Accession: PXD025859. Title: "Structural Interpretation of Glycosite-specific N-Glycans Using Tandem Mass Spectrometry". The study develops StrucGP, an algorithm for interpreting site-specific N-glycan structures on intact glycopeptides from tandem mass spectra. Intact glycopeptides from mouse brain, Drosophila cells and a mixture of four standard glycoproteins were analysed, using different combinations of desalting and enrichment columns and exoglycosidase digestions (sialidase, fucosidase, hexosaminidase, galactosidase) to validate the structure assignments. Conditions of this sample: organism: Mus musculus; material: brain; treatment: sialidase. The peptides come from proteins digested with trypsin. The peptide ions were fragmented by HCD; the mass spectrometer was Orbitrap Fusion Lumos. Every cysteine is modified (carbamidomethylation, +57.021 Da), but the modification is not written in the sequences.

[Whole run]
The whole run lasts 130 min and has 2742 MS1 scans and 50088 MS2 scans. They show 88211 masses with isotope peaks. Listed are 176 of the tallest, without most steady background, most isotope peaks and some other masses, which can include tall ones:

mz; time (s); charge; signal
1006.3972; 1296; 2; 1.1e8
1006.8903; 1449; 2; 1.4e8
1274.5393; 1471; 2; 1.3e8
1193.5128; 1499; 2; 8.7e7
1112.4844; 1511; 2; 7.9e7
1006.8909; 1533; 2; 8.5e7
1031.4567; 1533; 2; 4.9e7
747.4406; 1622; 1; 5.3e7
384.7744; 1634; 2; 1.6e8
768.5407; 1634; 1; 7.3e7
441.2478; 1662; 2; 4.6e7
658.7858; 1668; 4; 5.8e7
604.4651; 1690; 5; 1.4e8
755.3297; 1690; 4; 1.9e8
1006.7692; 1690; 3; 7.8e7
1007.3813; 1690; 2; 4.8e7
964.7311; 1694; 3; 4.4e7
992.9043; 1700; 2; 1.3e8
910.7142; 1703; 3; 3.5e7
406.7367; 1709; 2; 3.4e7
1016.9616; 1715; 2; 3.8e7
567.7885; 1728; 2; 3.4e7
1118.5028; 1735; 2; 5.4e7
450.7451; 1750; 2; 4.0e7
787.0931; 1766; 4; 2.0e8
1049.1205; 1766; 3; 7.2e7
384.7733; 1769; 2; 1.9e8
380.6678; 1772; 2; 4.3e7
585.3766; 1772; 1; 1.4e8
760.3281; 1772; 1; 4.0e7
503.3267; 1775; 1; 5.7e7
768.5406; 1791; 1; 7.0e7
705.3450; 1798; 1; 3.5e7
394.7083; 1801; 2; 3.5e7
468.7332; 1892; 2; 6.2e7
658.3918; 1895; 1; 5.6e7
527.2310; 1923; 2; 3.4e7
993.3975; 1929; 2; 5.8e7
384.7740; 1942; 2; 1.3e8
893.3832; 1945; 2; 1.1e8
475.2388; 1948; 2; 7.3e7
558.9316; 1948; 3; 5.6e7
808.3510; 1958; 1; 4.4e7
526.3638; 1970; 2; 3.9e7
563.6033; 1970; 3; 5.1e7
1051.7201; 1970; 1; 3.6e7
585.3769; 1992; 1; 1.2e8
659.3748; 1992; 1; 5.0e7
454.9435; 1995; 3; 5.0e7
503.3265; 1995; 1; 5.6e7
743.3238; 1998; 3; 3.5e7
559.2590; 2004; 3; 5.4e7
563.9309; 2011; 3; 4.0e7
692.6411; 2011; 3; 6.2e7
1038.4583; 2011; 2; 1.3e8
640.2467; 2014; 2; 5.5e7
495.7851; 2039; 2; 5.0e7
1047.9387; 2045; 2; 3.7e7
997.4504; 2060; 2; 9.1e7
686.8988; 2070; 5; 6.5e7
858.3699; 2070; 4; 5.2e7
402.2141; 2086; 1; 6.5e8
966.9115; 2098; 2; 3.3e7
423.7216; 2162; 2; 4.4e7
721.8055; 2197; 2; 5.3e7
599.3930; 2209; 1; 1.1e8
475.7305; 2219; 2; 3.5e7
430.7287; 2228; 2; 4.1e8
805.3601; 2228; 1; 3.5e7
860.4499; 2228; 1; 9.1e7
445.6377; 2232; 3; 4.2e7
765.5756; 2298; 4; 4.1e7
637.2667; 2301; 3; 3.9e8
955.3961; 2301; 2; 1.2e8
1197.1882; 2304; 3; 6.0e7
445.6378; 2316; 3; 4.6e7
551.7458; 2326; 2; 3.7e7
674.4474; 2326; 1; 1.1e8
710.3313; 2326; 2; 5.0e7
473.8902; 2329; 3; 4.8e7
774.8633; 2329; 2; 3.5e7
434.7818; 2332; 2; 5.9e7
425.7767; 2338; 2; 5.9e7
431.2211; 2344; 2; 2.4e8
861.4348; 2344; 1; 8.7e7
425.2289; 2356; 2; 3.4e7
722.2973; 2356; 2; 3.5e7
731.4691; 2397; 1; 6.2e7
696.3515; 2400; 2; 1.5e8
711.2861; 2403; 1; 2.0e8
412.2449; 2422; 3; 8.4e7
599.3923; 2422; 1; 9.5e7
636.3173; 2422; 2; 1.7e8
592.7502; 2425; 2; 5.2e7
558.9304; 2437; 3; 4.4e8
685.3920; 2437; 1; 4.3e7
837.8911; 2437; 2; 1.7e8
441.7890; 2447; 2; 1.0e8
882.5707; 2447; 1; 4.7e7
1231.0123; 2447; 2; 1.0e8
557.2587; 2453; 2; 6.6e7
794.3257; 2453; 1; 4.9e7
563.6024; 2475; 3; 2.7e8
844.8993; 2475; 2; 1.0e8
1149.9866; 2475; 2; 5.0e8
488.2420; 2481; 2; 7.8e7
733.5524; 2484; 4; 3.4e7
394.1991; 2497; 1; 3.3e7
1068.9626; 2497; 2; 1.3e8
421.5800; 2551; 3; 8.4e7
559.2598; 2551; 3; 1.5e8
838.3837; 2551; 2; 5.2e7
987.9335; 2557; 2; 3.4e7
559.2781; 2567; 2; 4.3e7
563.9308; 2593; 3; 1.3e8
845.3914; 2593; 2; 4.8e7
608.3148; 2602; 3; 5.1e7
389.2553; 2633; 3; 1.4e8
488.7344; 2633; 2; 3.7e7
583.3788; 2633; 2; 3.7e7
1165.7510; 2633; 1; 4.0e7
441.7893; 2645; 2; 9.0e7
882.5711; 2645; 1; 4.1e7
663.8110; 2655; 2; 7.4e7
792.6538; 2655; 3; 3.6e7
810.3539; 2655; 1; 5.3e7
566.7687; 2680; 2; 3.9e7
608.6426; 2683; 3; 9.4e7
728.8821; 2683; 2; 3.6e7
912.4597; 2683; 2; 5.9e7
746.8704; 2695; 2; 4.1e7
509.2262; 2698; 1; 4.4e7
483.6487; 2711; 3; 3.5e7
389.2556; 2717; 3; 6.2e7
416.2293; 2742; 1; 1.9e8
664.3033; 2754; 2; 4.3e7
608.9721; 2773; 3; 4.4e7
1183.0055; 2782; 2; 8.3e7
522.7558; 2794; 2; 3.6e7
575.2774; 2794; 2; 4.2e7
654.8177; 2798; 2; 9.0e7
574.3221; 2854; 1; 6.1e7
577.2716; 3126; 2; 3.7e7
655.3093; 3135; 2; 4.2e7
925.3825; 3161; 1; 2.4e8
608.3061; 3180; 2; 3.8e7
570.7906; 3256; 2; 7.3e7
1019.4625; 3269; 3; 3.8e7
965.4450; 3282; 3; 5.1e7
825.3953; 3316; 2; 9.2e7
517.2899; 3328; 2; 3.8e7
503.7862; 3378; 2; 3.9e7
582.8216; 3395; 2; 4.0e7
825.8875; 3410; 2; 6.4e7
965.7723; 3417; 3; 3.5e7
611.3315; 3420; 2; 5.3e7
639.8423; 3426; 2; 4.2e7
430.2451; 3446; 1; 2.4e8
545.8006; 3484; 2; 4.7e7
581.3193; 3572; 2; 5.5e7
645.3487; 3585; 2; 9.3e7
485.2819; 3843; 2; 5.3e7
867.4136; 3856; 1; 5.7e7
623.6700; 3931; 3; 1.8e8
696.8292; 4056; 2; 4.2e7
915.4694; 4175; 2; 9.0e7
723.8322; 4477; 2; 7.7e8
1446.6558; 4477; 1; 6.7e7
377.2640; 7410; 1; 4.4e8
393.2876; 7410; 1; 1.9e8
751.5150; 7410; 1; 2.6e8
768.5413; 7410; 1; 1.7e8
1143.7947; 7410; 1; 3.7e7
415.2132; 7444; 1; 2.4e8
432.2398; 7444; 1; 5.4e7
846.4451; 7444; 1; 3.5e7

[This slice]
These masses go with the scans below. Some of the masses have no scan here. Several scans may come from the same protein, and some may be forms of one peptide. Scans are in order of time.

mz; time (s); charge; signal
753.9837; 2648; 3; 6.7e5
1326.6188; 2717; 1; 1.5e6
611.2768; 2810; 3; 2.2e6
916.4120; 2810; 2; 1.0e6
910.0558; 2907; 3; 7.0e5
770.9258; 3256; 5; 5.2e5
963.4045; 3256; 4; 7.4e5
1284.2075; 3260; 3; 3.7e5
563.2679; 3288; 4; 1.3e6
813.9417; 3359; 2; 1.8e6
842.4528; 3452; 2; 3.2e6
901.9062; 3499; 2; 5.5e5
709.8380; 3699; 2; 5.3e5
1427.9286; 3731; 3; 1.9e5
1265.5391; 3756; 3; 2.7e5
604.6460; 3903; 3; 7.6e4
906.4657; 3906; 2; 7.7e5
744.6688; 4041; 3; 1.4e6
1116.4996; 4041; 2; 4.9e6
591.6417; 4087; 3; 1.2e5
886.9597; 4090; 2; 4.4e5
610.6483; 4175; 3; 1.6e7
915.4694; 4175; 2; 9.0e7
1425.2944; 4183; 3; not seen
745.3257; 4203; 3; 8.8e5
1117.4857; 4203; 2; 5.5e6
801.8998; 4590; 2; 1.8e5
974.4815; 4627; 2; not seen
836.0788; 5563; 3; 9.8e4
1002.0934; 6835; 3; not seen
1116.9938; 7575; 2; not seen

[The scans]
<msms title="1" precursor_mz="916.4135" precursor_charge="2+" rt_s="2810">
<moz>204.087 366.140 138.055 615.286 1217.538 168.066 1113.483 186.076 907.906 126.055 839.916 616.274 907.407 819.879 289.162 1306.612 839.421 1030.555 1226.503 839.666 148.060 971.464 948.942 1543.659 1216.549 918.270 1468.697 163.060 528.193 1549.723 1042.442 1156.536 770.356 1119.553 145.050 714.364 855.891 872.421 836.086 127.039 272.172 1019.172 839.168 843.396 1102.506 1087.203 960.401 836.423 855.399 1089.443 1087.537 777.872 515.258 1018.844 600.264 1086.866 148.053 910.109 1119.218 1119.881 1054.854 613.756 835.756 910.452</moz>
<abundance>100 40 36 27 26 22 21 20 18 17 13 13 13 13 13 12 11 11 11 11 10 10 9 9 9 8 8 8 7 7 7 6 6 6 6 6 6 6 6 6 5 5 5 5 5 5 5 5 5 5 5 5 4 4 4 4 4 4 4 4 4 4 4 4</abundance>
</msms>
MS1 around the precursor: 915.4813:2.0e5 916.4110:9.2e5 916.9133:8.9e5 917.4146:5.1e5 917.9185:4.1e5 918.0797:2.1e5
ID: YQ[Deamidated]LSIHETEDPNDNR - 98%
Source protein: Sodium/potassium-transporting ATPase subunit alpha-3 (Atp1a3, Q6PIC6)
Peak labels: 289.162 y2, 600.264 b10-H2O^2, 613.756 y10^2, 615.286 y5, 770.356 y13^2, 872.421 b7, 907.407 precursor-H2O^2, 907.906 precursor-H2O^2 M+1, 960.401 y8, 1089.443 y9, 1102.506 b9, 1217.538 b10, 1226.503 y10, 1543.659 b13

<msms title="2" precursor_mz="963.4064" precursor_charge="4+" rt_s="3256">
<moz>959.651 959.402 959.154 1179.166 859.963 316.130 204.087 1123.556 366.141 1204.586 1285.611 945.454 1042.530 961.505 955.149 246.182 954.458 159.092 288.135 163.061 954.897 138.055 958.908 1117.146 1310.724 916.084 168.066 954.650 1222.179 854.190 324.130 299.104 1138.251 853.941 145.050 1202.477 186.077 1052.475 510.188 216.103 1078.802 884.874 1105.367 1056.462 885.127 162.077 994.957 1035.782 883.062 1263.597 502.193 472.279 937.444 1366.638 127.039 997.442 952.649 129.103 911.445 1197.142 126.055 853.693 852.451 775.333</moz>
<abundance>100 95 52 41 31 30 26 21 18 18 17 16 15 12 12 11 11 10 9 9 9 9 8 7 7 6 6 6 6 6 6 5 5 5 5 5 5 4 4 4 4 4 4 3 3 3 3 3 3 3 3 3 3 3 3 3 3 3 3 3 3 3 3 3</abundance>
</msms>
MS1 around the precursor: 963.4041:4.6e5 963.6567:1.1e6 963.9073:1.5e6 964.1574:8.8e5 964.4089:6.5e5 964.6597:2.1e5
ID: WEGEDEDEDVKDNWDDDDDENKEEAEVKPEVK - 90%
Source protein: Eukaryotic translation initiation factor 3 subunit J-A (Eif3j1, Q3UGC7) (or a close relative)
Peak labels: 129.103 y1-H2O, 159.092 W immonium, 246.182 y2, 288.135 a2, 316.130 b2, 472.279 y4, 502.193 b4, 883.062 y22^3, 916.084 y23^3, 937.444 y16^2, 958.908 precursor-H2O^4, 959.154 precursor-NH3^4, 959.402 precursor-NH3^4 M+1, 959.651 precursor-NH3^4 M+2, 994.957 y17^2, 997.442 y25^3, 1035.782 y26^3, 1052.475 y18^2, 1078.802 y27^3, 1105.367 b9, 1117.146 y28^3, 1179.166 y30^3, 1202.477 b30^3, 1222.179 y31^3

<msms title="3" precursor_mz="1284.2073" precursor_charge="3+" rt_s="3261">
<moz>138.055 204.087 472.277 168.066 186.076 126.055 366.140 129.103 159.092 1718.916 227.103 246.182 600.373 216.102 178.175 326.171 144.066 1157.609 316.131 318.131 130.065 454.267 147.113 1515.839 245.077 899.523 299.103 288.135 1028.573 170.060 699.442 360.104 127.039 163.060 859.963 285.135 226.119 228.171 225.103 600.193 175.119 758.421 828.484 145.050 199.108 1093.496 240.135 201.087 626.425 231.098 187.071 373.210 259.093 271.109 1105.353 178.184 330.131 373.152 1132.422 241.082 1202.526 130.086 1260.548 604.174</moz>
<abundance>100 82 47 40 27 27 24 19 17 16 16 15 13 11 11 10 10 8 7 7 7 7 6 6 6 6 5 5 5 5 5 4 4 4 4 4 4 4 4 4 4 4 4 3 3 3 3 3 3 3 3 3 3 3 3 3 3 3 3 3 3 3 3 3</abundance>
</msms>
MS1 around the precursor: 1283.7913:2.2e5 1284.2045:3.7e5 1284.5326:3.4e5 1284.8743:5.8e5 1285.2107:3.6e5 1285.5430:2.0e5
The same neutral mass as scan 2, in a different charge state and at about the same time. The peaks in common include that scan's b2, b9, y2 and y4.
ID: WEGEDEDEDVKDNWDDDDDENKEEAEVKPEVK - 90%
Source protein: Eukaryotic translation initiation factor 3 subunit J-A (Eif3j1, Q3UGC7) (or a close relative)
Peak labels: 129.103 y1-H2O, 130.086 y1-NH3, 147.113 y1, 159.092 W immonium, 228.171 y2-H2O, 246.182 y2, 288.135 a2, 316.131 b2, 326.171 PEV internal, 330.131 EEA internal, 360.104 DED internal, 373.152 b3, 454.267 y4-H2O, 472.277 y4, 600.373 y5, 699.442 y6, 828.484 y7, 899.523 y8, 1028.573 y9, 1105.353 b9, 1157.609 y10, 1202.526 y20^2

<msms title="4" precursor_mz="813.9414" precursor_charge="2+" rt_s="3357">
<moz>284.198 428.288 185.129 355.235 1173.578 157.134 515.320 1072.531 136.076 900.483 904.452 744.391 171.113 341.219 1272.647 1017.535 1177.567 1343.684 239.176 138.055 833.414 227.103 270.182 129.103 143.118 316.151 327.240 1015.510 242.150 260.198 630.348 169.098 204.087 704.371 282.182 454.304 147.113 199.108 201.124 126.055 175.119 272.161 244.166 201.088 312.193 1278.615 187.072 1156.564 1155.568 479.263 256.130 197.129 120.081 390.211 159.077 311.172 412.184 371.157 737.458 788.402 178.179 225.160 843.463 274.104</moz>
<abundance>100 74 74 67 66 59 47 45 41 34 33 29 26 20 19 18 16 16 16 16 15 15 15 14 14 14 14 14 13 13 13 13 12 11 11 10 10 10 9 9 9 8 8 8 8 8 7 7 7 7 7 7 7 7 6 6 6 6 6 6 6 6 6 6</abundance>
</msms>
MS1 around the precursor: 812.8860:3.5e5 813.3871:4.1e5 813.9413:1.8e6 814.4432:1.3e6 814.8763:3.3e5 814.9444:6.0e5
ID: AIVAVTGDGVNDSPALK - 99%
Source protein: Sodium/potassium-transporting ATPase subunit alpha-3 (Atp1a3, Q6PIC6) (or a close relative)
Peak labels: 129.103 y1-H2O, 143.118 VA-CO internal, 147.113 y1, 157.134 a2, 159.077 TG internal, 169.098 PA internal, 171.113 VA internal, 185.129 b2, 201.124 VT internal, 256.130 SPA internal, 260.198 y2, 270.182 VAV internal, 272.161 AVT internal, 274.104 TGD internal, 282.182 PAL internal, 284.198 b3, 327.240 a4, 355.235 b4, 371.157 DSPA internal, 428.288 y4, 454.304 b5, 515.320 y5, 630.348 y6, 744.391 y7, 843.463 y8, 900.483 y9, 1015.510 y10, 1072.531 y11, 1155.568 y12-H2O, 1156.564 y12-H2O M+1, 1173.578 y12, 1272.647 y13, 1343.684 y14

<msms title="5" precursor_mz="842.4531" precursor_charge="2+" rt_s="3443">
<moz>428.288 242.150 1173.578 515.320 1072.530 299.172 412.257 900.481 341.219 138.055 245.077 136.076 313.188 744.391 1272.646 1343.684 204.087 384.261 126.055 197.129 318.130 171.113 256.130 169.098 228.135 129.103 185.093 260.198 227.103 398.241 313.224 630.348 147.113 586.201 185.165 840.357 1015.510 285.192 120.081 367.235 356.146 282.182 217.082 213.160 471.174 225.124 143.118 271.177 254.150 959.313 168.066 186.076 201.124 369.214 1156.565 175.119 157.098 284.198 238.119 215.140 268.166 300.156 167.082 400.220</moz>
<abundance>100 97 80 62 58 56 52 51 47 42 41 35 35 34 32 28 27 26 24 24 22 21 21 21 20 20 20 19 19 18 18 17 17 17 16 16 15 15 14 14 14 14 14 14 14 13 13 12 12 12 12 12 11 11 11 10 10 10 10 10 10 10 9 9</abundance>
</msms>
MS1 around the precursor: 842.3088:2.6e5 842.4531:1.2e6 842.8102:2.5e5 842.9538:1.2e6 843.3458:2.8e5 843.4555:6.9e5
Compared with scan 4, this peptide measures about 57.02 Da heavier. The peaks in common include that scan's y6, y7, y9, y10, y11, y12, y13 and y14. Shifted by that mass: scan 4's b2 to 242.150 (b3 here), b3 to 341.219 (b4 here), b4 to 412.257 (b5 here).
ID: GAIVAVTGDGVNDSPALK - 99%
Source protein: Sodium/potassium-transporting ATPase subunit alpha-3 (Atp1a3, Q6PIC6) (or a close relative)
Peak labels: 129.103 y1-H2O, 143.118 VA-CO internal, 147.113 y1, 157.098 GV internal, 167.082 SP-H2O internal, 169.098 PA internal, 171.113 VA internal, 185.093 SP internal, 185.165 IV-CO internal, 201.124 VT internal, 213.160 IV internal, 238.119 SPA-H2O internal, 242.150 b3, 256.130 SPA internal, 260.198 y2, 282.182 PAL internal, 284.198 AIV internal, 313.224 y3-H2O, 341.219 b4, 369.214 SPAL internal, 384.261 a5, 412.257 b5, 428.288 y4, 515.320 y5, 630.348 y6, 744.391 y7, 900.481 y9, 1015.510 y10, 1072.530 y11, 1173.578 y12, 1272.646 y13, 1343.684 y14

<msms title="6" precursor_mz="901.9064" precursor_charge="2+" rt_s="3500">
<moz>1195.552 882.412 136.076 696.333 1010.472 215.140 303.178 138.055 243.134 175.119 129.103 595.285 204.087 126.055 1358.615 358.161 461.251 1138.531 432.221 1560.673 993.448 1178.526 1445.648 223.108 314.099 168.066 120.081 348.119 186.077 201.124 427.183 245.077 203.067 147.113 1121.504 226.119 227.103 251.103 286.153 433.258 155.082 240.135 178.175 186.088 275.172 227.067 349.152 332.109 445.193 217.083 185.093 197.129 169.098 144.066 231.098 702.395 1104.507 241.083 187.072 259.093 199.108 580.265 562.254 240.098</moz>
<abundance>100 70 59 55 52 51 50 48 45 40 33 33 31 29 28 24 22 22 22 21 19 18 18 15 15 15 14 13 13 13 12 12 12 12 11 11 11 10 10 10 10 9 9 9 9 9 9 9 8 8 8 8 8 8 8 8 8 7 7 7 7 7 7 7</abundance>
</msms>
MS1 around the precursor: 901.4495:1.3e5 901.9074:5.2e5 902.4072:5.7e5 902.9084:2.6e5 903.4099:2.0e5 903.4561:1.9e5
ID: LEDSYGQQWTYEQR - 99%
Source protein: Sodium/potassium-transporting ATPase subunit alpha-3 (Atp1a3, Q6PIC6) (or a close relative)
Peak labels: 136.076 Y immonium, 175.119 y1, 186.088 GQ internal, 203.067 DS internal, 215.140 a2, 217.083 ED-CO internal, 223.108 SY-CO internal, 227.067 ED-H2O internal, 243.134 b2, 245.077 ED internal, 251.103 SY internal, 286.153 y2-NH3, 303.178 y2, 314.099 EDS-H2O internal, 332.109 EDS internal, 349.152 YGQ internal, 358.161 b3, 427.183 b4-H2O, 432.221 y3, 445.193 b4, 595.285 y4, 696.333 y5, 882.412 y6, 993.448 y7-NH3, 1010.472 y7, 1121.504 y8-NH3, 1138.531 y8, 1178.526 y9-NH3, 1195.552 y9, 1358.615 y10, 1445.648 y11, 1560.673 y12

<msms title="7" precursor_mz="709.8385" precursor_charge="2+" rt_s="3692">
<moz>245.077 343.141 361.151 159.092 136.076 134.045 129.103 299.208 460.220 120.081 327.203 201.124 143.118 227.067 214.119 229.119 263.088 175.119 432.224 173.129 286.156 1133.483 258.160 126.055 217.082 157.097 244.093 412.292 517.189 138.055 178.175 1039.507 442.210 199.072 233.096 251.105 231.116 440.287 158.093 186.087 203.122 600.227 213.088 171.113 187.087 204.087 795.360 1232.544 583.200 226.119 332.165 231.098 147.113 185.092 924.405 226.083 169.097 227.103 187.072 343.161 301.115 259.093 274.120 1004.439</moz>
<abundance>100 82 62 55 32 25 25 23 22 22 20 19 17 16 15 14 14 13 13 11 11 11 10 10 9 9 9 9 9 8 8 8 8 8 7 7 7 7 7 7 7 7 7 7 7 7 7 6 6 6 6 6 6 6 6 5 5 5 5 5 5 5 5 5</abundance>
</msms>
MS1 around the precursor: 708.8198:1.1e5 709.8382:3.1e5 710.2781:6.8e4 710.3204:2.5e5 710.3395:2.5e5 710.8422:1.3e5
ID: GVGIISEGNETVED - 90%
Source protein: Sodium/potassium-transporting ATPase subunit alpha-3 (Atp1a3, Q6PIC6) (or a close relative)
Peak labels: 129.103 a2, 134.045 y1, 157.097 b2, 214.119 b3, 245.077 y2-H2O, 263.088 y2, 299.208 a4, 301.115 EGN internal, 327.203 b4, 412.292 a5, 440.287 b5, 1039.507 b11-H2O

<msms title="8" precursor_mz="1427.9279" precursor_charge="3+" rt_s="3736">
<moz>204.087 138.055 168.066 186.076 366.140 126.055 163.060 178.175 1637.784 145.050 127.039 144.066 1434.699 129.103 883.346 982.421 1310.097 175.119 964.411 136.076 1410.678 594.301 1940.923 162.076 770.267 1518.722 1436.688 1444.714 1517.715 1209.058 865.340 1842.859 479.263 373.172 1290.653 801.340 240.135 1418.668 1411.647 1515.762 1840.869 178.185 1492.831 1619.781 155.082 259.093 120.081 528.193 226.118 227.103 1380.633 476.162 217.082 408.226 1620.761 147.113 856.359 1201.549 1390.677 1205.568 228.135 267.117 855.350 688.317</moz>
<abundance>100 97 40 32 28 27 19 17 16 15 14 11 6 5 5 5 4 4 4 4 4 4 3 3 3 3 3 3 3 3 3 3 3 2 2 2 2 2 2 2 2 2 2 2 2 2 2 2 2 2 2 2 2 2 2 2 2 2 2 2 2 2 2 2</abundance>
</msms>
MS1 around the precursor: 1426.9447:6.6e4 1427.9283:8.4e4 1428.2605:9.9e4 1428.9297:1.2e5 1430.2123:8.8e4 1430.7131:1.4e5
ID: MYSEGSDIVPQSN[Glycan:HexNAc2Hex9]ETALHYFK with an M+1 precursor - 90%
Source protein: Protein sel-1 homolog 1 (Sel1l, Q9Z2G6)
Peak labels: 120.081 F immonium, 129.103 y1-H2O, 136.076 Y immonium, 138.055 HexNAc fragment, 144.066 HexNAc fragment, 147.113 y1, 168.066 HexNAc-2H2O, 186.076 HexNAc-H2O, 204.087 HexNAc, 217.082 SE internal, 226.118 PQ internal, 267.117 a2, 366.140 HexHexNAc, 373.172 GSDI internal, 528.193 Hex2HexNAc, 594.301 y4, 770.267 b7, 855.350 a8, 856.359 a8 M+1, 865.340 b8-H2O, 883.346 b8, 964.411 b9-H2O, 982.421 b9, 1310.097 Y1^2, 1411.647 Y2^2, 1434.699 y12, 1515.762 y13-H2O

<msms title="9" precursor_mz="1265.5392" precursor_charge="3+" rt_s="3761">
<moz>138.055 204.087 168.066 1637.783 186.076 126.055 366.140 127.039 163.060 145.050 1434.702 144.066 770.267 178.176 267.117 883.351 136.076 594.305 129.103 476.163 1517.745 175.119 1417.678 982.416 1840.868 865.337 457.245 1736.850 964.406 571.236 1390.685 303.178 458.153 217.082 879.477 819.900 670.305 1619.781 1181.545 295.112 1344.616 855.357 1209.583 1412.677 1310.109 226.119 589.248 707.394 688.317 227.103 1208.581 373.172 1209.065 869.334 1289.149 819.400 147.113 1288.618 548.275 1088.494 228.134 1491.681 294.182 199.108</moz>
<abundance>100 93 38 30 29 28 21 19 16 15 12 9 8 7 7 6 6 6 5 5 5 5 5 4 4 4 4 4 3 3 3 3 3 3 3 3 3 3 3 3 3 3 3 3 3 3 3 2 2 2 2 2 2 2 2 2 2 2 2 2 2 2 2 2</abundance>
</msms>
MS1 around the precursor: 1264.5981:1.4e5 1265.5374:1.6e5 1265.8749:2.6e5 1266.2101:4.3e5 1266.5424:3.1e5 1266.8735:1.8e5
ID: none found

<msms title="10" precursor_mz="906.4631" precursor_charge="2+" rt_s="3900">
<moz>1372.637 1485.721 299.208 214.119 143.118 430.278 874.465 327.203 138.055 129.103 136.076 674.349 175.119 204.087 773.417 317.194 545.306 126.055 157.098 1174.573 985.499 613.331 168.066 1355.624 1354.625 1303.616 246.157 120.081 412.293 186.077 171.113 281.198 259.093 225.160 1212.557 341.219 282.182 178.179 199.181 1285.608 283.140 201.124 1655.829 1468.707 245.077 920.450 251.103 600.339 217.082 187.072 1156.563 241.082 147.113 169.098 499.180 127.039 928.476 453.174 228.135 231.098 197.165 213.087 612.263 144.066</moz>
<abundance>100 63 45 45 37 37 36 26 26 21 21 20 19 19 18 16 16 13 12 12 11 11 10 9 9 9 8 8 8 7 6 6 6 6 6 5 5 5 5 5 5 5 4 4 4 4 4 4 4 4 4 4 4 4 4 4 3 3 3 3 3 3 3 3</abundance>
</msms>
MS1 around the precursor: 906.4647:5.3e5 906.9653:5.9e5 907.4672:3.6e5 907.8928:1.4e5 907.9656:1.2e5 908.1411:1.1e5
Relative to scan 7, this peptide measures about 393.25 Da heavier. The peaks in common include scan 7's b2, b3 and b4.
ID: GVGIIS[Dehydrated]EGNETVEDIAAR - 85%
Source protein: Sodium/potassium-transporting ATPase subunit alpha-3 (Atp1a3, Q6PIC6) (or a close relative)
Peak labels: 129.103 a2, 143.118 GI-CO internal, 157.098 b2, 171.113 GI internal, 175.119 y1, 187.072 EG internal, 201.124 TV internal, 213.087 ET-H2O internal, 214.119 b3, 217.082 ED-CO internal, 231.098 ET internal, 245.077 ED internal, 246.157 y2, 299.208 a4, 317.194 y3, 327.203 b4, 430.278 y4, 545.306 y5, 674.349 y6, 773.417 y7, 874.465 y8, 920.450 b10-H2O, 985.499 y9-H2O, 1156.563 y11-H2O, 1174.573 y11, 1285.608 y12-H2O, 1303.616 y12, 1354.625 y13-H2O, 1355.624 y13-H2O M+1, 1372.637 y13, 1468.707 y14-NH3, 1485.721 y14, 1655.829 y16

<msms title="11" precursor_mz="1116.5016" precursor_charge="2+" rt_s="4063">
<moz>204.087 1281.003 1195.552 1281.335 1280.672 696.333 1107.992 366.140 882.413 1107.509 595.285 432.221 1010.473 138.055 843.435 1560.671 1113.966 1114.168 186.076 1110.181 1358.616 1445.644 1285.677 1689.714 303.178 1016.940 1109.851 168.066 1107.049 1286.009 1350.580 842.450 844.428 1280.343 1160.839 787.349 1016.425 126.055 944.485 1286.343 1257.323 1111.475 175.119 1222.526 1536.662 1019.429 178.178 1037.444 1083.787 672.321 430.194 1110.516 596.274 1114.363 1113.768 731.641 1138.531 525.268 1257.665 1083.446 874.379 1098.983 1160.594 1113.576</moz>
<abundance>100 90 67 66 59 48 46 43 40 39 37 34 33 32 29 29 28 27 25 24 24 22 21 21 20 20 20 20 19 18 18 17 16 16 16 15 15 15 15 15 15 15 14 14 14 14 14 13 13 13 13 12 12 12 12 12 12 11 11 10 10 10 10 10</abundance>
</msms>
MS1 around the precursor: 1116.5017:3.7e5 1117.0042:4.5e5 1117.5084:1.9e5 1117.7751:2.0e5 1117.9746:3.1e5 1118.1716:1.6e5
Compared with scan 6, this peptide measures about 429.19 Da heavier. Recurring here: scan 6's y5, y6, y7, y8, y9, y10, y11 and y12. Moved by the same mass: scan 6's b2 to 672.321 (b6 here), b3 to 787.349 (b7 here), b4 to 874.379 (b8 here).
ID: TVNDLEDSYGQQWTYEQR - 99%
Source protein: Sodium/potassium-transporting ATPase subunit alpha-3 (Atp1a3, Q6PIC6)
Peak labels: 175.119 y1, 303.178 y2, 430.194 b4, 432.221 y3, 525.268 b5-H2O, 595.285 y4, 672.321 b6, 696.333 y5, 787.349 b7, 874.379 b8, 882.413 y6, 1010.473 y7, 1019.429 b9-H2O, 1037.444 b9, 1107.992 precursor-NH3^2, 1138.531 y8, 1195.552 y9, 1222.526 b11, 1350.580 b12, 1358.616 y10, 1445.644 y11, 1536.662 b13, 1560.671 y12, 1689.714 y13

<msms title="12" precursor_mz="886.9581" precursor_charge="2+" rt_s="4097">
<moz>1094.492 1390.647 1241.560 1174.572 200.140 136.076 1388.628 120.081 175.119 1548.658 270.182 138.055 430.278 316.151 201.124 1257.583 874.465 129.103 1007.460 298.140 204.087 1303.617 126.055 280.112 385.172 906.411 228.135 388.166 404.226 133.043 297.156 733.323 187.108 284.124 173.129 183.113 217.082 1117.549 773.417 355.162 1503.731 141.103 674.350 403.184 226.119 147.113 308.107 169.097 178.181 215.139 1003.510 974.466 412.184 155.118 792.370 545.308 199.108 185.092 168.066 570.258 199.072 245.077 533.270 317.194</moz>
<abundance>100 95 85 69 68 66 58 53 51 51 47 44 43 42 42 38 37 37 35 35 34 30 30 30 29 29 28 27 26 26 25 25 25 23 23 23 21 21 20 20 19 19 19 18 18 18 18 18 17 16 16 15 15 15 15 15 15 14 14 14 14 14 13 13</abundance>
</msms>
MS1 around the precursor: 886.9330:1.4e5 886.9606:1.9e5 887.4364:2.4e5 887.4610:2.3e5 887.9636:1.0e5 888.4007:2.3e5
Against scan 10, the neutral mass is about 39.01 Da lighter. Shared peaks include that scan's y3, y4, y5, y6, y7, y8, y11 and y12.
ID: VGIISEGNETVEDIAAR - 99%
Source protein: Sodium/potassium-transporting ATPase subunit alpha-3 (Atp1a3, Q6PIC6) (or a close relative)
Peak labels: 129.103 a2, 175.119 y1, 270.182 b3, 317.194 y3, 430.278 y4, 545.308 y5, 674.350 y6, 773.417 y7, 874.465 y8, 1003.510 y9, 1117.549 y10, 1174.572 y11, 1303.617 y12, 1390.647 y13, 1503.731 y14

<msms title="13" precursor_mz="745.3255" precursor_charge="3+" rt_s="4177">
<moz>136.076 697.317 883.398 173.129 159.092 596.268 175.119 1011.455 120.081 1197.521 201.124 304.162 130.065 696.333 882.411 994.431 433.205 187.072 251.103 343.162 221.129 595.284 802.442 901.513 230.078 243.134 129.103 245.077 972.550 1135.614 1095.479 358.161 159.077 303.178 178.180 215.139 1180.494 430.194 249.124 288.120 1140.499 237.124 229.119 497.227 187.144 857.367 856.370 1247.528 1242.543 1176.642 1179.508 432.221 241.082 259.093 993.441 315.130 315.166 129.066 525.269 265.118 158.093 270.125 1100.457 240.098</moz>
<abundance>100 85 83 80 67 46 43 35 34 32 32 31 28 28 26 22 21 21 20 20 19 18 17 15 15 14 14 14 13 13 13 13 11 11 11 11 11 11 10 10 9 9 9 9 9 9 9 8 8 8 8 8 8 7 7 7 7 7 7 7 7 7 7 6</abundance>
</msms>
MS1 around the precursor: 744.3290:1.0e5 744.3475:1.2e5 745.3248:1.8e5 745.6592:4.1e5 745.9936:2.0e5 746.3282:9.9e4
Relative to scan 11, the neutral mass is about 1.97 Da heavier. Recurring here: scan 11's b4 and y1. Moved by the same mass: that scan's y8 to 1140.499, y9 to 1197.521.
ID: TVNDLEDSYGQ[Deamidated]QWTYEQ[Deamidated]R - 98%
Source protein: Sodium/potassium-transporting ATPase subunit alpha-3 (Atp1a3, Q6PIC6)
Peak labels: 136.076 Y immonium, 158.093 y1-NH3, 159.077 GQ[Deamidated]-CO internal, 159.092 W immonium, 173.129 a2, 175.119 y1, 187.072 GQ[Deamidated] internal, 201.124 b2, 215.139 LE-CO internal, 229.119 DL internal, 230.078 ND internal, 237.124 TY-CO internal, 241.082 EQ[Deamidated]-H2O internal, 243.134 LE internal, 245.077 ED internal, 251.103 SY internal, 259.093 EQ[Deamidated] internal, 265.118 TY internal, 304.162 y2, 315.130 GQ[Deamidated]Q internal, 315.166 b3, 343.162 NDL internal, 358.161 DLE internal, 430.194 b4, 433.205 y3, 497.227 y7-H2O^2, 525.269 b5-H2O, 596.268 y4, 697.317 y5, 856.370 b8-H2O, 857.367 b8-H2O M+1, 883.398 y6, 993.441 y7-H2O, 994.431 y7-NH3, 1011.455 y7, 1140.499 y8, 1179.508 y9-H2O, 1180.494 y9-NH3, 1197.521 y9

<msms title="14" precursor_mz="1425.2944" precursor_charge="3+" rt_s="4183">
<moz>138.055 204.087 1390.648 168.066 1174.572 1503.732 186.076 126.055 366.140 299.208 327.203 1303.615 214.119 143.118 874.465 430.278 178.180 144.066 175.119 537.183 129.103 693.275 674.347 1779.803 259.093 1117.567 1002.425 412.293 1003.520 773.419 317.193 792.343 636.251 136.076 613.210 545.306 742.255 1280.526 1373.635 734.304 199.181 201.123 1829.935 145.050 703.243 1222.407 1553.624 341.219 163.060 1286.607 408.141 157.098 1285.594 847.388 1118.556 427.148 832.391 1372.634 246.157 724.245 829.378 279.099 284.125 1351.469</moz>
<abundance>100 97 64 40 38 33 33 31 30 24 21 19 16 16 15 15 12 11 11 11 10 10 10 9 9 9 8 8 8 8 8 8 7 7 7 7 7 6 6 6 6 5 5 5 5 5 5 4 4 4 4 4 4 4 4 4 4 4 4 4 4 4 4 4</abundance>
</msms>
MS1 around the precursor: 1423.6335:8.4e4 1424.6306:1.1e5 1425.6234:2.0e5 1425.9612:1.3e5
ID: GVGIISEGNETVEDIAAR, glycosylated (about 2442 Da of glycan, composition uncertain), taking the precursor as the M+2 isotope peak - 90%
Source protein: Sodium/potassium-transporting ATPase subunit alpha-3 (Atp1a3, Q6PIC6) (or a close relative)
Peak labels: 129.103 a2, 138.055 HexNAc fragment, 144.066 HexNAc fragment, 157.098 b2, 168.066 HexNAc-2H2O, 175.119 y1, 186.076 HexNAc-H2O, 201.123 IS internal, 204.087 HexNAc, 214.119 b3, 246.157 y2, 299.208 a4, 317.193 y3, 327.203 b4, 366.140 HexHexNAc, 430.278 y4, 545.306 y5, 674.347 y6, 773.419 y7, 874.465 y8, 1118.556 Y2^2, 1174.572 y11, 1285.594 y12-H2O, 1286.607 y12-H2O M+1, 1303.615 y12, 1372.634 y13-H2O, 1373.635 y13-H2O M+1, 1390.648 y13, 1503.732 y14, 1829.935 Y0

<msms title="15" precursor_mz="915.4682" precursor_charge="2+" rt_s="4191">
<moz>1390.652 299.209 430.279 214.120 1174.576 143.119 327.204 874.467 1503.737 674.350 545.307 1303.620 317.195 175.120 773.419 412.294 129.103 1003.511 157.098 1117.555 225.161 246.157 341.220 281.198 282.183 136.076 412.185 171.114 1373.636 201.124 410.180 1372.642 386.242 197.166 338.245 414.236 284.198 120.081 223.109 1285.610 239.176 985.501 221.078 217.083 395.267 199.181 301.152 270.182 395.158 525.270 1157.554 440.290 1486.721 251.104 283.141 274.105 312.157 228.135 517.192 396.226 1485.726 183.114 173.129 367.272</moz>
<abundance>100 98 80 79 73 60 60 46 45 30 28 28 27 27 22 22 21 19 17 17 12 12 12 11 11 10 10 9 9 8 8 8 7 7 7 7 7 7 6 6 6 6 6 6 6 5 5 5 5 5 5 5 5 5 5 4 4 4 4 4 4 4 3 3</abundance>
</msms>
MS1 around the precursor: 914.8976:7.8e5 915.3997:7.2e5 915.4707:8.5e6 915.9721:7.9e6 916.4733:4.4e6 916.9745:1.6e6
Against scan 10, this peptide measures about 18.01 Da heavier. The peaks in common include scan 10's y3, y4, y5, y6, y7, y8, y11 and y12. Shifted by that mass: scan 10's y13 to 1390.652, y14 to 1503.737.
ID: GVGIISEGNETVEDIAAR - 99%
Source protein: Sodium/potassium-transporting ATPase subunit alpha-3 (Atp1a3, Q6PIC6) (or a close relative)
Peak labels: 129.103 a2, 143.119 GI-CO internal, 157.098 b2, 171.114 GI internal, 173.129 IS-CO internal, 175.120 y1, 183.114 IS-H2O internal, 201.124 IS internal, 214.120 b3, 217.083 SE internal, 246.157 y2, 270.182 VGI internal, 274.105 SEG internal, 284.198 GII internal, 299.209 a4, 317.195 y3, 327.204 b4, 412.294 a5, 430.279 y4, 440.290 b5, 545.307 y5, 674.350 y6, 773.419 y7, 874.467 y8, 985.501 y9-H2O, 1003.511 y9, 1117.555 y10, 1157.554 y11-NH3, 1174.576 y11, 1303.620 y12, 1372.642 y13-H2O, 1373.636 y13-NH3, 1390.652 y13, 1485.726 y14-H2O, 1486.721 y14-NH3, 1503.737 y14

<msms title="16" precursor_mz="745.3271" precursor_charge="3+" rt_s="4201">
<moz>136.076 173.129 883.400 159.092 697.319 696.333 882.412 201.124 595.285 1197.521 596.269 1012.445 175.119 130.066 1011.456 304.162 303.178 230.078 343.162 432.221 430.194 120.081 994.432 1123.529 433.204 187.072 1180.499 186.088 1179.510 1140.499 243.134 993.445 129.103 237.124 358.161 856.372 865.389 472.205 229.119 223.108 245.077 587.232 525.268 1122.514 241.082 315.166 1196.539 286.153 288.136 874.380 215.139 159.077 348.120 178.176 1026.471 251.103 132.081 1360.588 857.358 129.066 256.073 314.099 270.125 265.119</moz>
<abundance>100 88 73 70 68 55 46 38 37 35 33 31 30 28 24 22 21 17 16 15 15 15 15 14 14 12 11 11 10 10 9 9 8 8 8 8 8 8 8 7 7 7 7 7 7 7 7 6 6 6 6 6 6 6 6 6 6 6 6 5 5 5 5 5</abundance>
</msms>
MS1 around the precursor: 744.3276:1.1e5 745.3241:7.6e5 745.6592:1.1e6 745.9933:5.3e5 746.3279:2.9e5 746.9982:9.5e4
Same precursor as scan 13 and at about the same time. A modification may sit on another residue here, which would move the fragments between the two sites. The peaks in common include that scan's b2, b3, b4, y1, y7, y8 and y9.
ID: TVNDLEDSYGQ[Deamidated]Q[Deamidated]WTYEQR - 75%; else TVNDLEDSYGQ[Deamidated]QWTYEQ[Deamidated]R - 20%
Localization is not certain.
Source protein: Sodium/potassium-transporting ATPase subunit alpha-3 (Atp1a3, Q6PIC6)
Peak labels for the leading candidate: 136.076 Y immonium, 159.077 GQ[Deamidated]-CO internal, 159.092 W immonium, 173.129 a2, 175.119 y1, 187.072 GQ[Deamidated] internal, 201.124 b2, 215.139 LE-CO internal, 223.108 SY-CO internal, 229.119 DL internal, 230.078 ND internal, 237.124 TY-CO internal, 243.134 LE internal, 245.077 ED internal, 251.103 SY internal, 265.119 TY internal, 270.125 WT-H2O internal, 286.153 y2-NH3, 288.136 WT internal, 303.178 y2, 315.166 b3, 343.162 NDL internal, 358.161 DLE internal, 430.194 b4, 432.221 y3, 472.205 NDLE internal, 525.268 b5-H2O, 595.285 y4, 696.333 y5, 856.372 b8-H2O, 857.358 b8-NH3, 865.389 y6-NH3, 874.380 b8, 882.412 y6, 993.445 y7-H2O, 994.432 y7-NH3, 1011.456 y7, 1140.499 y8, 1179.510 y9-H2O, 1180.499 y9-NH3, 1197.521 y9, 1360.588 y10

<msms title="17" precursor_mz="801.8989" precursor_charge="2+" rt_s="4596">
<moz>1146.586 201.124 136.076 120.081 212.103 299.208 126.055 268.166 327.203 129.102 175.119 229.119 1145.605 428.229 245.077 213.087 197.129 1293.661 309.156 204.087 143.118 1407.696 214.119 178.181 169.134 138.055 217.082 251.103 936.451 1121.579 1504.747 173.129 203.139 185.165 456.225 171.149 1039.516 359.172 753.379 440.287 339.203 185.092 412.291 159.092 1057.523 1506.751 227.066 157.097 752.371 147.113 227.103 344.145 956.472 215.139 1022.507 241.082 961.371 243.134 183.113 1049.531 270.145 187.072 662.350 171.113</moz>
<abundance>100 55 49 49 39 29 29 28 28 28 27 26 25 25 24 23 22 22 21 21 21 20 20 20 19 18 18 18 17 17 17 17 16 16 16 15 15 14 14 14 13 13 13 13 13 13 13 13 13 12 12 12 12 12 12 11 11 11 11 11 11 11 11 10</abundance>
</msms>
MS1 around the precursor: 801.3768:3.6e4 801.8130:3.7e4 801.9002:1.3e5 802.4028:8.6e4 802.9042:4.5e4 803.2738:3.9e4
Against scan 7, the neutral mass is about 184.12 Da heavier. Recurring here: scan 7's b2, b3, b4 and b5.
ID: GVGIISEGNETVEDIA - 85%
Source protein: Sodium/potassium-transporting ATPase subunit alpha-3 (Atp1a3, Q6PIC6) (or a close relative)
Peak labels: 129.102 a2, 157.097 b2, 203.139 y2, 214.119 b3, 299.208 a4, 327.203 b4, 412.291 a5, 440.287 b5, 956.472 b10, 1039.516 b11-H2O, 1057.523 b11

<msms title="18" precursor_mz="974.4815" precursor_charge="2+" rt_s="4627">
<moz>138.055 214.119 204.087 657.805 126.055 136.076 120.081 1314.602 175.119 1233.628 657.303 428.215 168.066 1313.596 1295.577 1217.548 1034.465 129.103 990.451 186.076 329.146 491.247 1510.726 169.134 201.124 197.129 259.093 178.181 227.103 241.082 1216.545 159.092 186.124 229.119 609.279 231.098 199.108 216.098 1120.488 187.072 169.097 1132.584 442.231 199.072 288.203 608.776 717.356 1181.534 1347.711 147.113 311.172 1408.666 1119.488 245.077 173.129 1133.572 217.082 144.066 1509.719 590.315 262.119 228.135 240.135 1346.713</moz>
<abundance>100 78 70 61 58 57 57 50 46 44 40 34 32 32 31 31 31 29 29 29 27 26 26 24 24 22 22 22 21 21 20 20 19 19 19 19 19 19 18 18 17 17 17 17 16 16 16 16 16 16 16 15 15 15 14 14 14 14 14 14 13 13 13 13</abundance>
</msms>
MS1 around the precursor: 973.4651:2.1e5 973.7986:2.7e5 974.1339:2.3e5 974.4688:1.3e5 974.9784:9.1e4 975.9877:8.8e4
ID: EEQSQITSQ[Deamidated]VTGQIGWR - 30%; else EEQSQITSQVTGQ[Deamidated]IGWR - 25%
Localization is not certain.
Source protein: AP-2 complex subunit mu (Ap2m1, P84091), if the peptide is right
Peak labels for the leading candidate: 159.092 W immonium, 175.119 y1, 231.098 a2, 241.082 b2-H2O, 259.093 b2, 1132.584 y10, 1233.628 y11, 1346.713 y12, 1347.711 y12 M+1

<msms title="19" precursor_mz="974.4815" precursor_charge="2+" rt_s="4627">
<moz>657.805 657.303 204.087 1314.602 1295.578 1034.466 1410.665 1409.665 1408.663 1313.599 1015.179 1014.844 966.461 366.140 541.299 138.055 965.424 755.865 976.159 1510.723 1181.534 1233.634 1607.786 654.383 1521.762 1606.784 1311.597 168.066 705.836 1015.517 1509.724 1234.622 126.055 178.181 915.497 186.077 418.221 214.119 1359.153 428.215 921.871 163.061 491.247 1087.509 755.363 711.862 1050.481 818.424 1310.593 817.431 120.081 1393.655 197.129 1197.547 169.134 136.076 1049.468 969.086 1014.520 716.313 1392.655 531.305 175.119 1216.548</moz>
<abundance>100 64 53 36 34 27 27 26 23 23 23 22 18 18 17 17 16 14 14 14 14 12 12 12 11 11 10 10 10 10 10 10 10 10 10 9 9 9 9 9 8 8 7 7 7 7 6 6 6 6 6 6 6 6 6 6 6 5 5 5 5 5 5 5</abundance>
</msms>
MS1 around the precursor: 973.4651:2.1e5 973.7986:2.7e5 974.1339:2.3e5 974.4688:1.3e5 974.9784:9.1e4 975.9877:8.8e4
ID: EEQSQITSQ[Deamidated]VTGQIGWR - 20%; else EEQSQITSQVTGQ[Deamidated]IGWR - 10%; else EEQ[Deamidated]SQITSQVTGQIGWR - 10%; else EEQSQ[Deamidated]ITSQVTGQIGWR - 5%
Localization is not certain.
Source protein: AP-2 complex subunit mu (Ap2m1, P84091), if the peptide is right
Peak labels for the leading candidate: 175.119 y1, 418.221 y3, 531.305 y4, 817.431 y7, 1233.634 y11

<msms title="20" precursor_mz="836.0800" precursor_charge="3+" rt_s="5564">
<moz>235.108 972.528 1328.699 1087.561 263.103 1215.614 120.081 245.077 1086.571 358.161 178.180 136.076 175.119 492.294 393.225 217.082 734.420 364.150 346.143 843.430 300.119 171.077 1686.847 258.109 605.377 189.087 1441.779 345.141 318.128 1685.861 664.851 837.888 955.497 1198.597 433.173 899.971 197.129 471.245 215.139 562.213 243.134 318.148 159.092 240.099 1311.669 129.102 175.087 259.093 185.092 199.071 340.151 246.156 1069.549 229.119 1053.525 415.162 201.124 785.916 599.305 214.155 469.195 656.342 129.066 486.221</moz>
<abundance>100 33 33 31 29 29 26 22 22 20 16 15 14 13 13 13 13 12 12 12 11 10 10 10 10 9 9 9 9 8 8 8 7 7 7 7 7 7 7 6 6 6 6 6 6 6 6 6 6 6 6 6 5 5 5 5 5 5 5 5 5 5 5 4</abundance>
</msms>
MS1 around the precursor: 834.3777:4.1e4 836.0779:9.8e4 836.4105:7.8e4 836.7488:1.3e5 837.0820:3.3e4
ID: DFTSEQIDEILQ[Deamidated]NHTEIVFAR - 65%; else DFTSEQIDEILQN[Deamidated]HTEIVFAR - 35%
Localization is not certain.
Source protein: Sodium/potassium-transporting ATPase subunit alpha-3 (Atp1a3, Q6PIC6)
Peak labels for the leading candidate: 120.081 F immonium, 171.077 TS-H2O internal, 175.119 y1, 189.087 TS internal, 199.071 SE-H2O internal, 201.124 ID-CO internal, 215.139 EI-CO internal, 217.082 SE internal, 229.119 ID internal, 235.108 a2, 240.099 EQ-H2O internal, 243.134 EI internal, 245.077 DE internal, 246.156 y2, 258.109 EQ internal, 263.103 b2, 300.119 TSE-H2O internal, 318.128 TSE internal, 340.151 IDE-H2O internal, 345.141 SEQ internal, 346.143 b3-H2O, 358.161 IDE internal, 364.150 b3, 393.225 y3, 433.173 b4-H2O, 471.245 IDEI internal, 486.221 EQID internal, 492.294 y4, 562.213 b5-H2O, 599.305 y10-H2O^2, 605.377 y5, 656.342 y11-NH3^2, 664.851 y11^2, 734.420 y6, 785.916 y13^2, 843.430 y14^2, 899.971 y15^2, 955.497 y8-NH3, 972.528 y8, 1069.549 y9-NH3, 1086.571 y9, 1198.597 y10-NH3, 1215.614 y10, 1311.669 y11-NH3, 1328.699 y11, 1441.779 y12, 1685.861 y14

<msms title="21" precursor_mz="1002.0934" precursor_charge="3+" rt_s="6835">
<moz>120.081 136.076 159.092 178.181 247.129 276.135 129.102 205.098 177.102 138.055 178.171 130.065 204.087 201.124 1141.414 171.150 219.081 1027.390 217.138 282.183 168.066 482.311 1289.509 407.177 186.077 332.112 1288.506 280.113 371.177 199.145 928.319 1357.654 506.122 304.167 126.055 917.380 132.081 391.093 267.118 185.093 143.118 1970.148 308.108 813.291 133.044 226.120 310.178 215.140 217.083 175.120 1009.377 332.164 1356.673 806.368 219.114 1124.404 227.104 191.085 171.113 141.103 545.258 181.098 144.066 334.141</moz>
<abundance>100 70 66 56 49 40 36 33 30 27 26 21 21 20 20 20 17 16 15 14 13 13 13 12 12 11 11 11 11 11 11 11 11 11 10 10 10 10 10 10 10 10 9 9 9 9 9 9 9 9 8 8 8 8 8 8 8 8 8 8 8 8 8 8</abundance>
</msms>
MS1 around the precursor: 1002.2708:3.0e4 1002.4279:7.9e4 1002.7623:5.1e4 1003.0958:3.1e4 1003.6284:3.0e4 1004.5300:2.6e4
ID: GFAFDCDDVNFTTDNLCFVGLMSMID - 90%
Source protein: Sodium/potassium-transporting ATPase subunit alpha-3 (Atp1a3, Q6PIC6)
Peak labels: 120.081 F immonium, 133.044 C(cam) immonium, 177.102 a2, 205.098 b2, 247.129 y2, 276.135 b3, 304.167 FVG internal, 332.164 LMS internal, 334.141 AFD internal, 391.093 DCD internal, 407.177 CFV internal, 506.122 DCDD internal, 813.291 b7, 928.319 b8, 1009.377 b9-H2O, 1027.390 b9, 1124.404 b10-NH3, 1141.414 b10, 1288.506 b11, 1289.509 b11 M+1

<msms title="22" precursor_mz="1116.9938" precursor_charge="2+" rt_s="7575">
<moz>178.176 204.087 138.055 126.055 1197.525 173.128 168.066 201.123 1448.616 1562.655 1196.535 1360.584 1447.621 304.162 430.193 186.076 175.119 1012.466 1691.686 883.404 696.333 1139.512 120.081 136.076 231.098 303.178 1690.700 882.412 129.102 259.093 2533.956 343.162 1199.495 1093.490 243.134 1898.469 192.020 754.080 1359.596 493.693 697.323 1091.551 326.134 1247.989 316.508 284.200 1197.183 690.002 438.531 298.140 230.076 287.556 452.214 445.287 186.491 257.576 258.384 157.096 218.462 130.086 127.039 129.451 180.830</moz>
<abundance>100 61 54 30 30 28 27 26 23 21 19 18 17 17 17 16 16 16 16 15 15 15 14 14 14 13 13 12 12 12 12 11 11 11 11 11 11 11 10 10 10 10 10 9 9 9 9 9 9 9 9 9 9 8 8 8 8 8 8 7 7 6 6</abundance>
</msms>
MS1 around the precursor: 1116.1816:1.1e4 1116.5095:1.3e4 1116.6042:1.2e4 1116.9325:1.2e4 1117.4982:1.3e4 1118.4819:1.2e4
ID: TVNDLEDSYGQQ[Deamidated]WTYEQR - 45%; else TVNDLEDSYGQ[Deamidated]QWTYEQR - 35%; else TVNDLEDSYGQQWTYEQ[Deamidated]R - 15%
Localization is not certain.
Source protein: Sodium/potassium-transporting ATPase subunit alpha-3 (Atp1a3, Q6PIC6)
Peak labels for the leading candidate: 136.076 Y immonium, 173.128 a2, 175.119 y1, 201.123 b2, 298.140 b3-NH3, 303.178 y2, 343.162 NDL internal, 430.193 b4, 696.333 y5, 882.412 y6, 1139.512 y8, 1196.535 y9, 1359.596 y10, 1690.700 y13

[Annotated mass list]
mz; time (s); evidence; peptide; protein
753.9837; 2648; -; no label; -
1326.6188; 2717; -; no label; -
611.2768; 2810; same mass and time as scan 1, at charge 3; YQ[Deamidated]LSIHETEDPNDNR; Atp1a3
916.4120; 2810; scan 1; YQ[Deamidated]LSIHETEDPNDNR; Atp1a3
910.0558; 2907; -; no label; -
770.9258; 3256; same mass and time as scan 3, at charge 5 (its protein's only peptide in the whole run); WEGEDEDEDVKDNWDDDDDENKEEAEVKPEVK; Eif3j1 (or a close relative) (rests on one peptide)
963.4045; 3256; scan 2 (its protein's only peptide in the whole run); WEGEDEDEDVKDNWDDDDDENKEEAEVKPEVK; Eif3j1 (or a close relative) (rests on one peptide)
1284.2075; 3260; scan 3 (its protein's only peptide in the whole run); WEGEDEDEDVKDNWDDDDDENKEEAEVKPEVK; Eif3j1 (or a close relative) (rests on one peptide)
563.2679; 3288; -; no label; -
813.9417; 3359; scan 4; AIVAVTGDGVNDSPALK; Atp1a3 (or a close relative)
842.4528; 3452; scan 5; GAIVAVTGDGVNDSPALK; Atp1a3 (or a close relative)
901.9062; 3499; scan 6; LEDSYGQQWTYEQR; Atp1a3 (or a close relative)
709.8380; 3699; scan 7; GVGIISEGNETVED; Atp1a3 (or a close relative)
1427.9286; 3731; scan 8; MYSEGSDIVPQSN[Glycan:HexNAc2Hex9]ETALHYFK with an M+1 precursor; Sel1l
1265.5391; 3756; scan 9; no label; -
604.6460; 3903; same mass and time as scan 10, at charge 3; GVGIIS[Dehydrated]EGNETVEDIAAR; Atp1a3 (or a close relative)
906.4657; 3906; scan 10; GVGIIS[Dehydrated]EGNETVEDIAAR; Atp1a3 (or a close relative)
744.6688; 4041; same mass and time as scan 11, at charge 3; TVNDLEDSYGQQWTYEQR; Atp1a3
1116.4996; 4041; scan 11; TVNDLEDSYGQQWTYEQR; Atp1a3
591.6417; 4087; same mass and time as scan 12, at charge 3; VGIISEGNETVEDIAAR; Atp1a3 (or a close relative)
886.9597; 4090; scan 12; VGIISEGNETVEDIAAR; Atp1a3 (or a close relative)
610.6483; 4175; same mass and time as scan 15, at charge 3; GVGIISEGNETVEDIAAR; Atp1a3 (or a close relative)
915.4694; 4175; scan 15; GVGIISEGNETVEDIAAR; Atp1a3 (or a close relative)
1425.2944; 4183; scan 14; GVGIISEGNETVEDIAAR with an N-glycan of about 2442 Da, composition not settled, taking the precursor as the M+2 isotope peak; Atp1a3 (or a close relative)
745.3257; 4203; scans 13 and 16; TVNDLEDSYGQ[Deamidated]QWTYEQ[Deamidated]R; Atp1a3
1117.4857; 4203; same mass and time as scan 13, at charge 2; TVNDLEDSYGQ[Deamidated]QWTYEQ[Deamidated]R; Atp1a3
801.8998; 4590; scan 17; GVGIISEGNETVEDIA; Atp1a3 (or a close relative)
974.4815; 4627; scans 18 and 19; EEQSQITSQ[Deamidated]VTGQIGWR (only a guess); Ap2m1, if the peptide is right
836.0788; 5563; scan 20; DFTSEQIDEILQ[Deamidated]NHTEIVFAR (site uncertain); Atp1a3
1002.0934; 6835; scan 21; GFAFDCDDVNFTTDNLCFVGLMSMID; Atp1a3
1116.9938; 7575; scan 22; TVNDLEDSYGQQ[Deamidated]WTYEQR (site uncertain); Atp1a3

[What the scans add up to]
- Scans 1, 4, 5, 6, 7, 10, 11, 12, 13, 14, 15, 16, 17, 20, 21 and 22: 11 peptides of Sodium/potassium-transporting ATPase subunit alpha-3 (Atp1a3, Q6PIC6). These scans cover residues 478-492, 558-583, 620-637, 662-682, 699-716 and 884-901 of its 1013 residues. 7 of the peptides could also come from a close relative.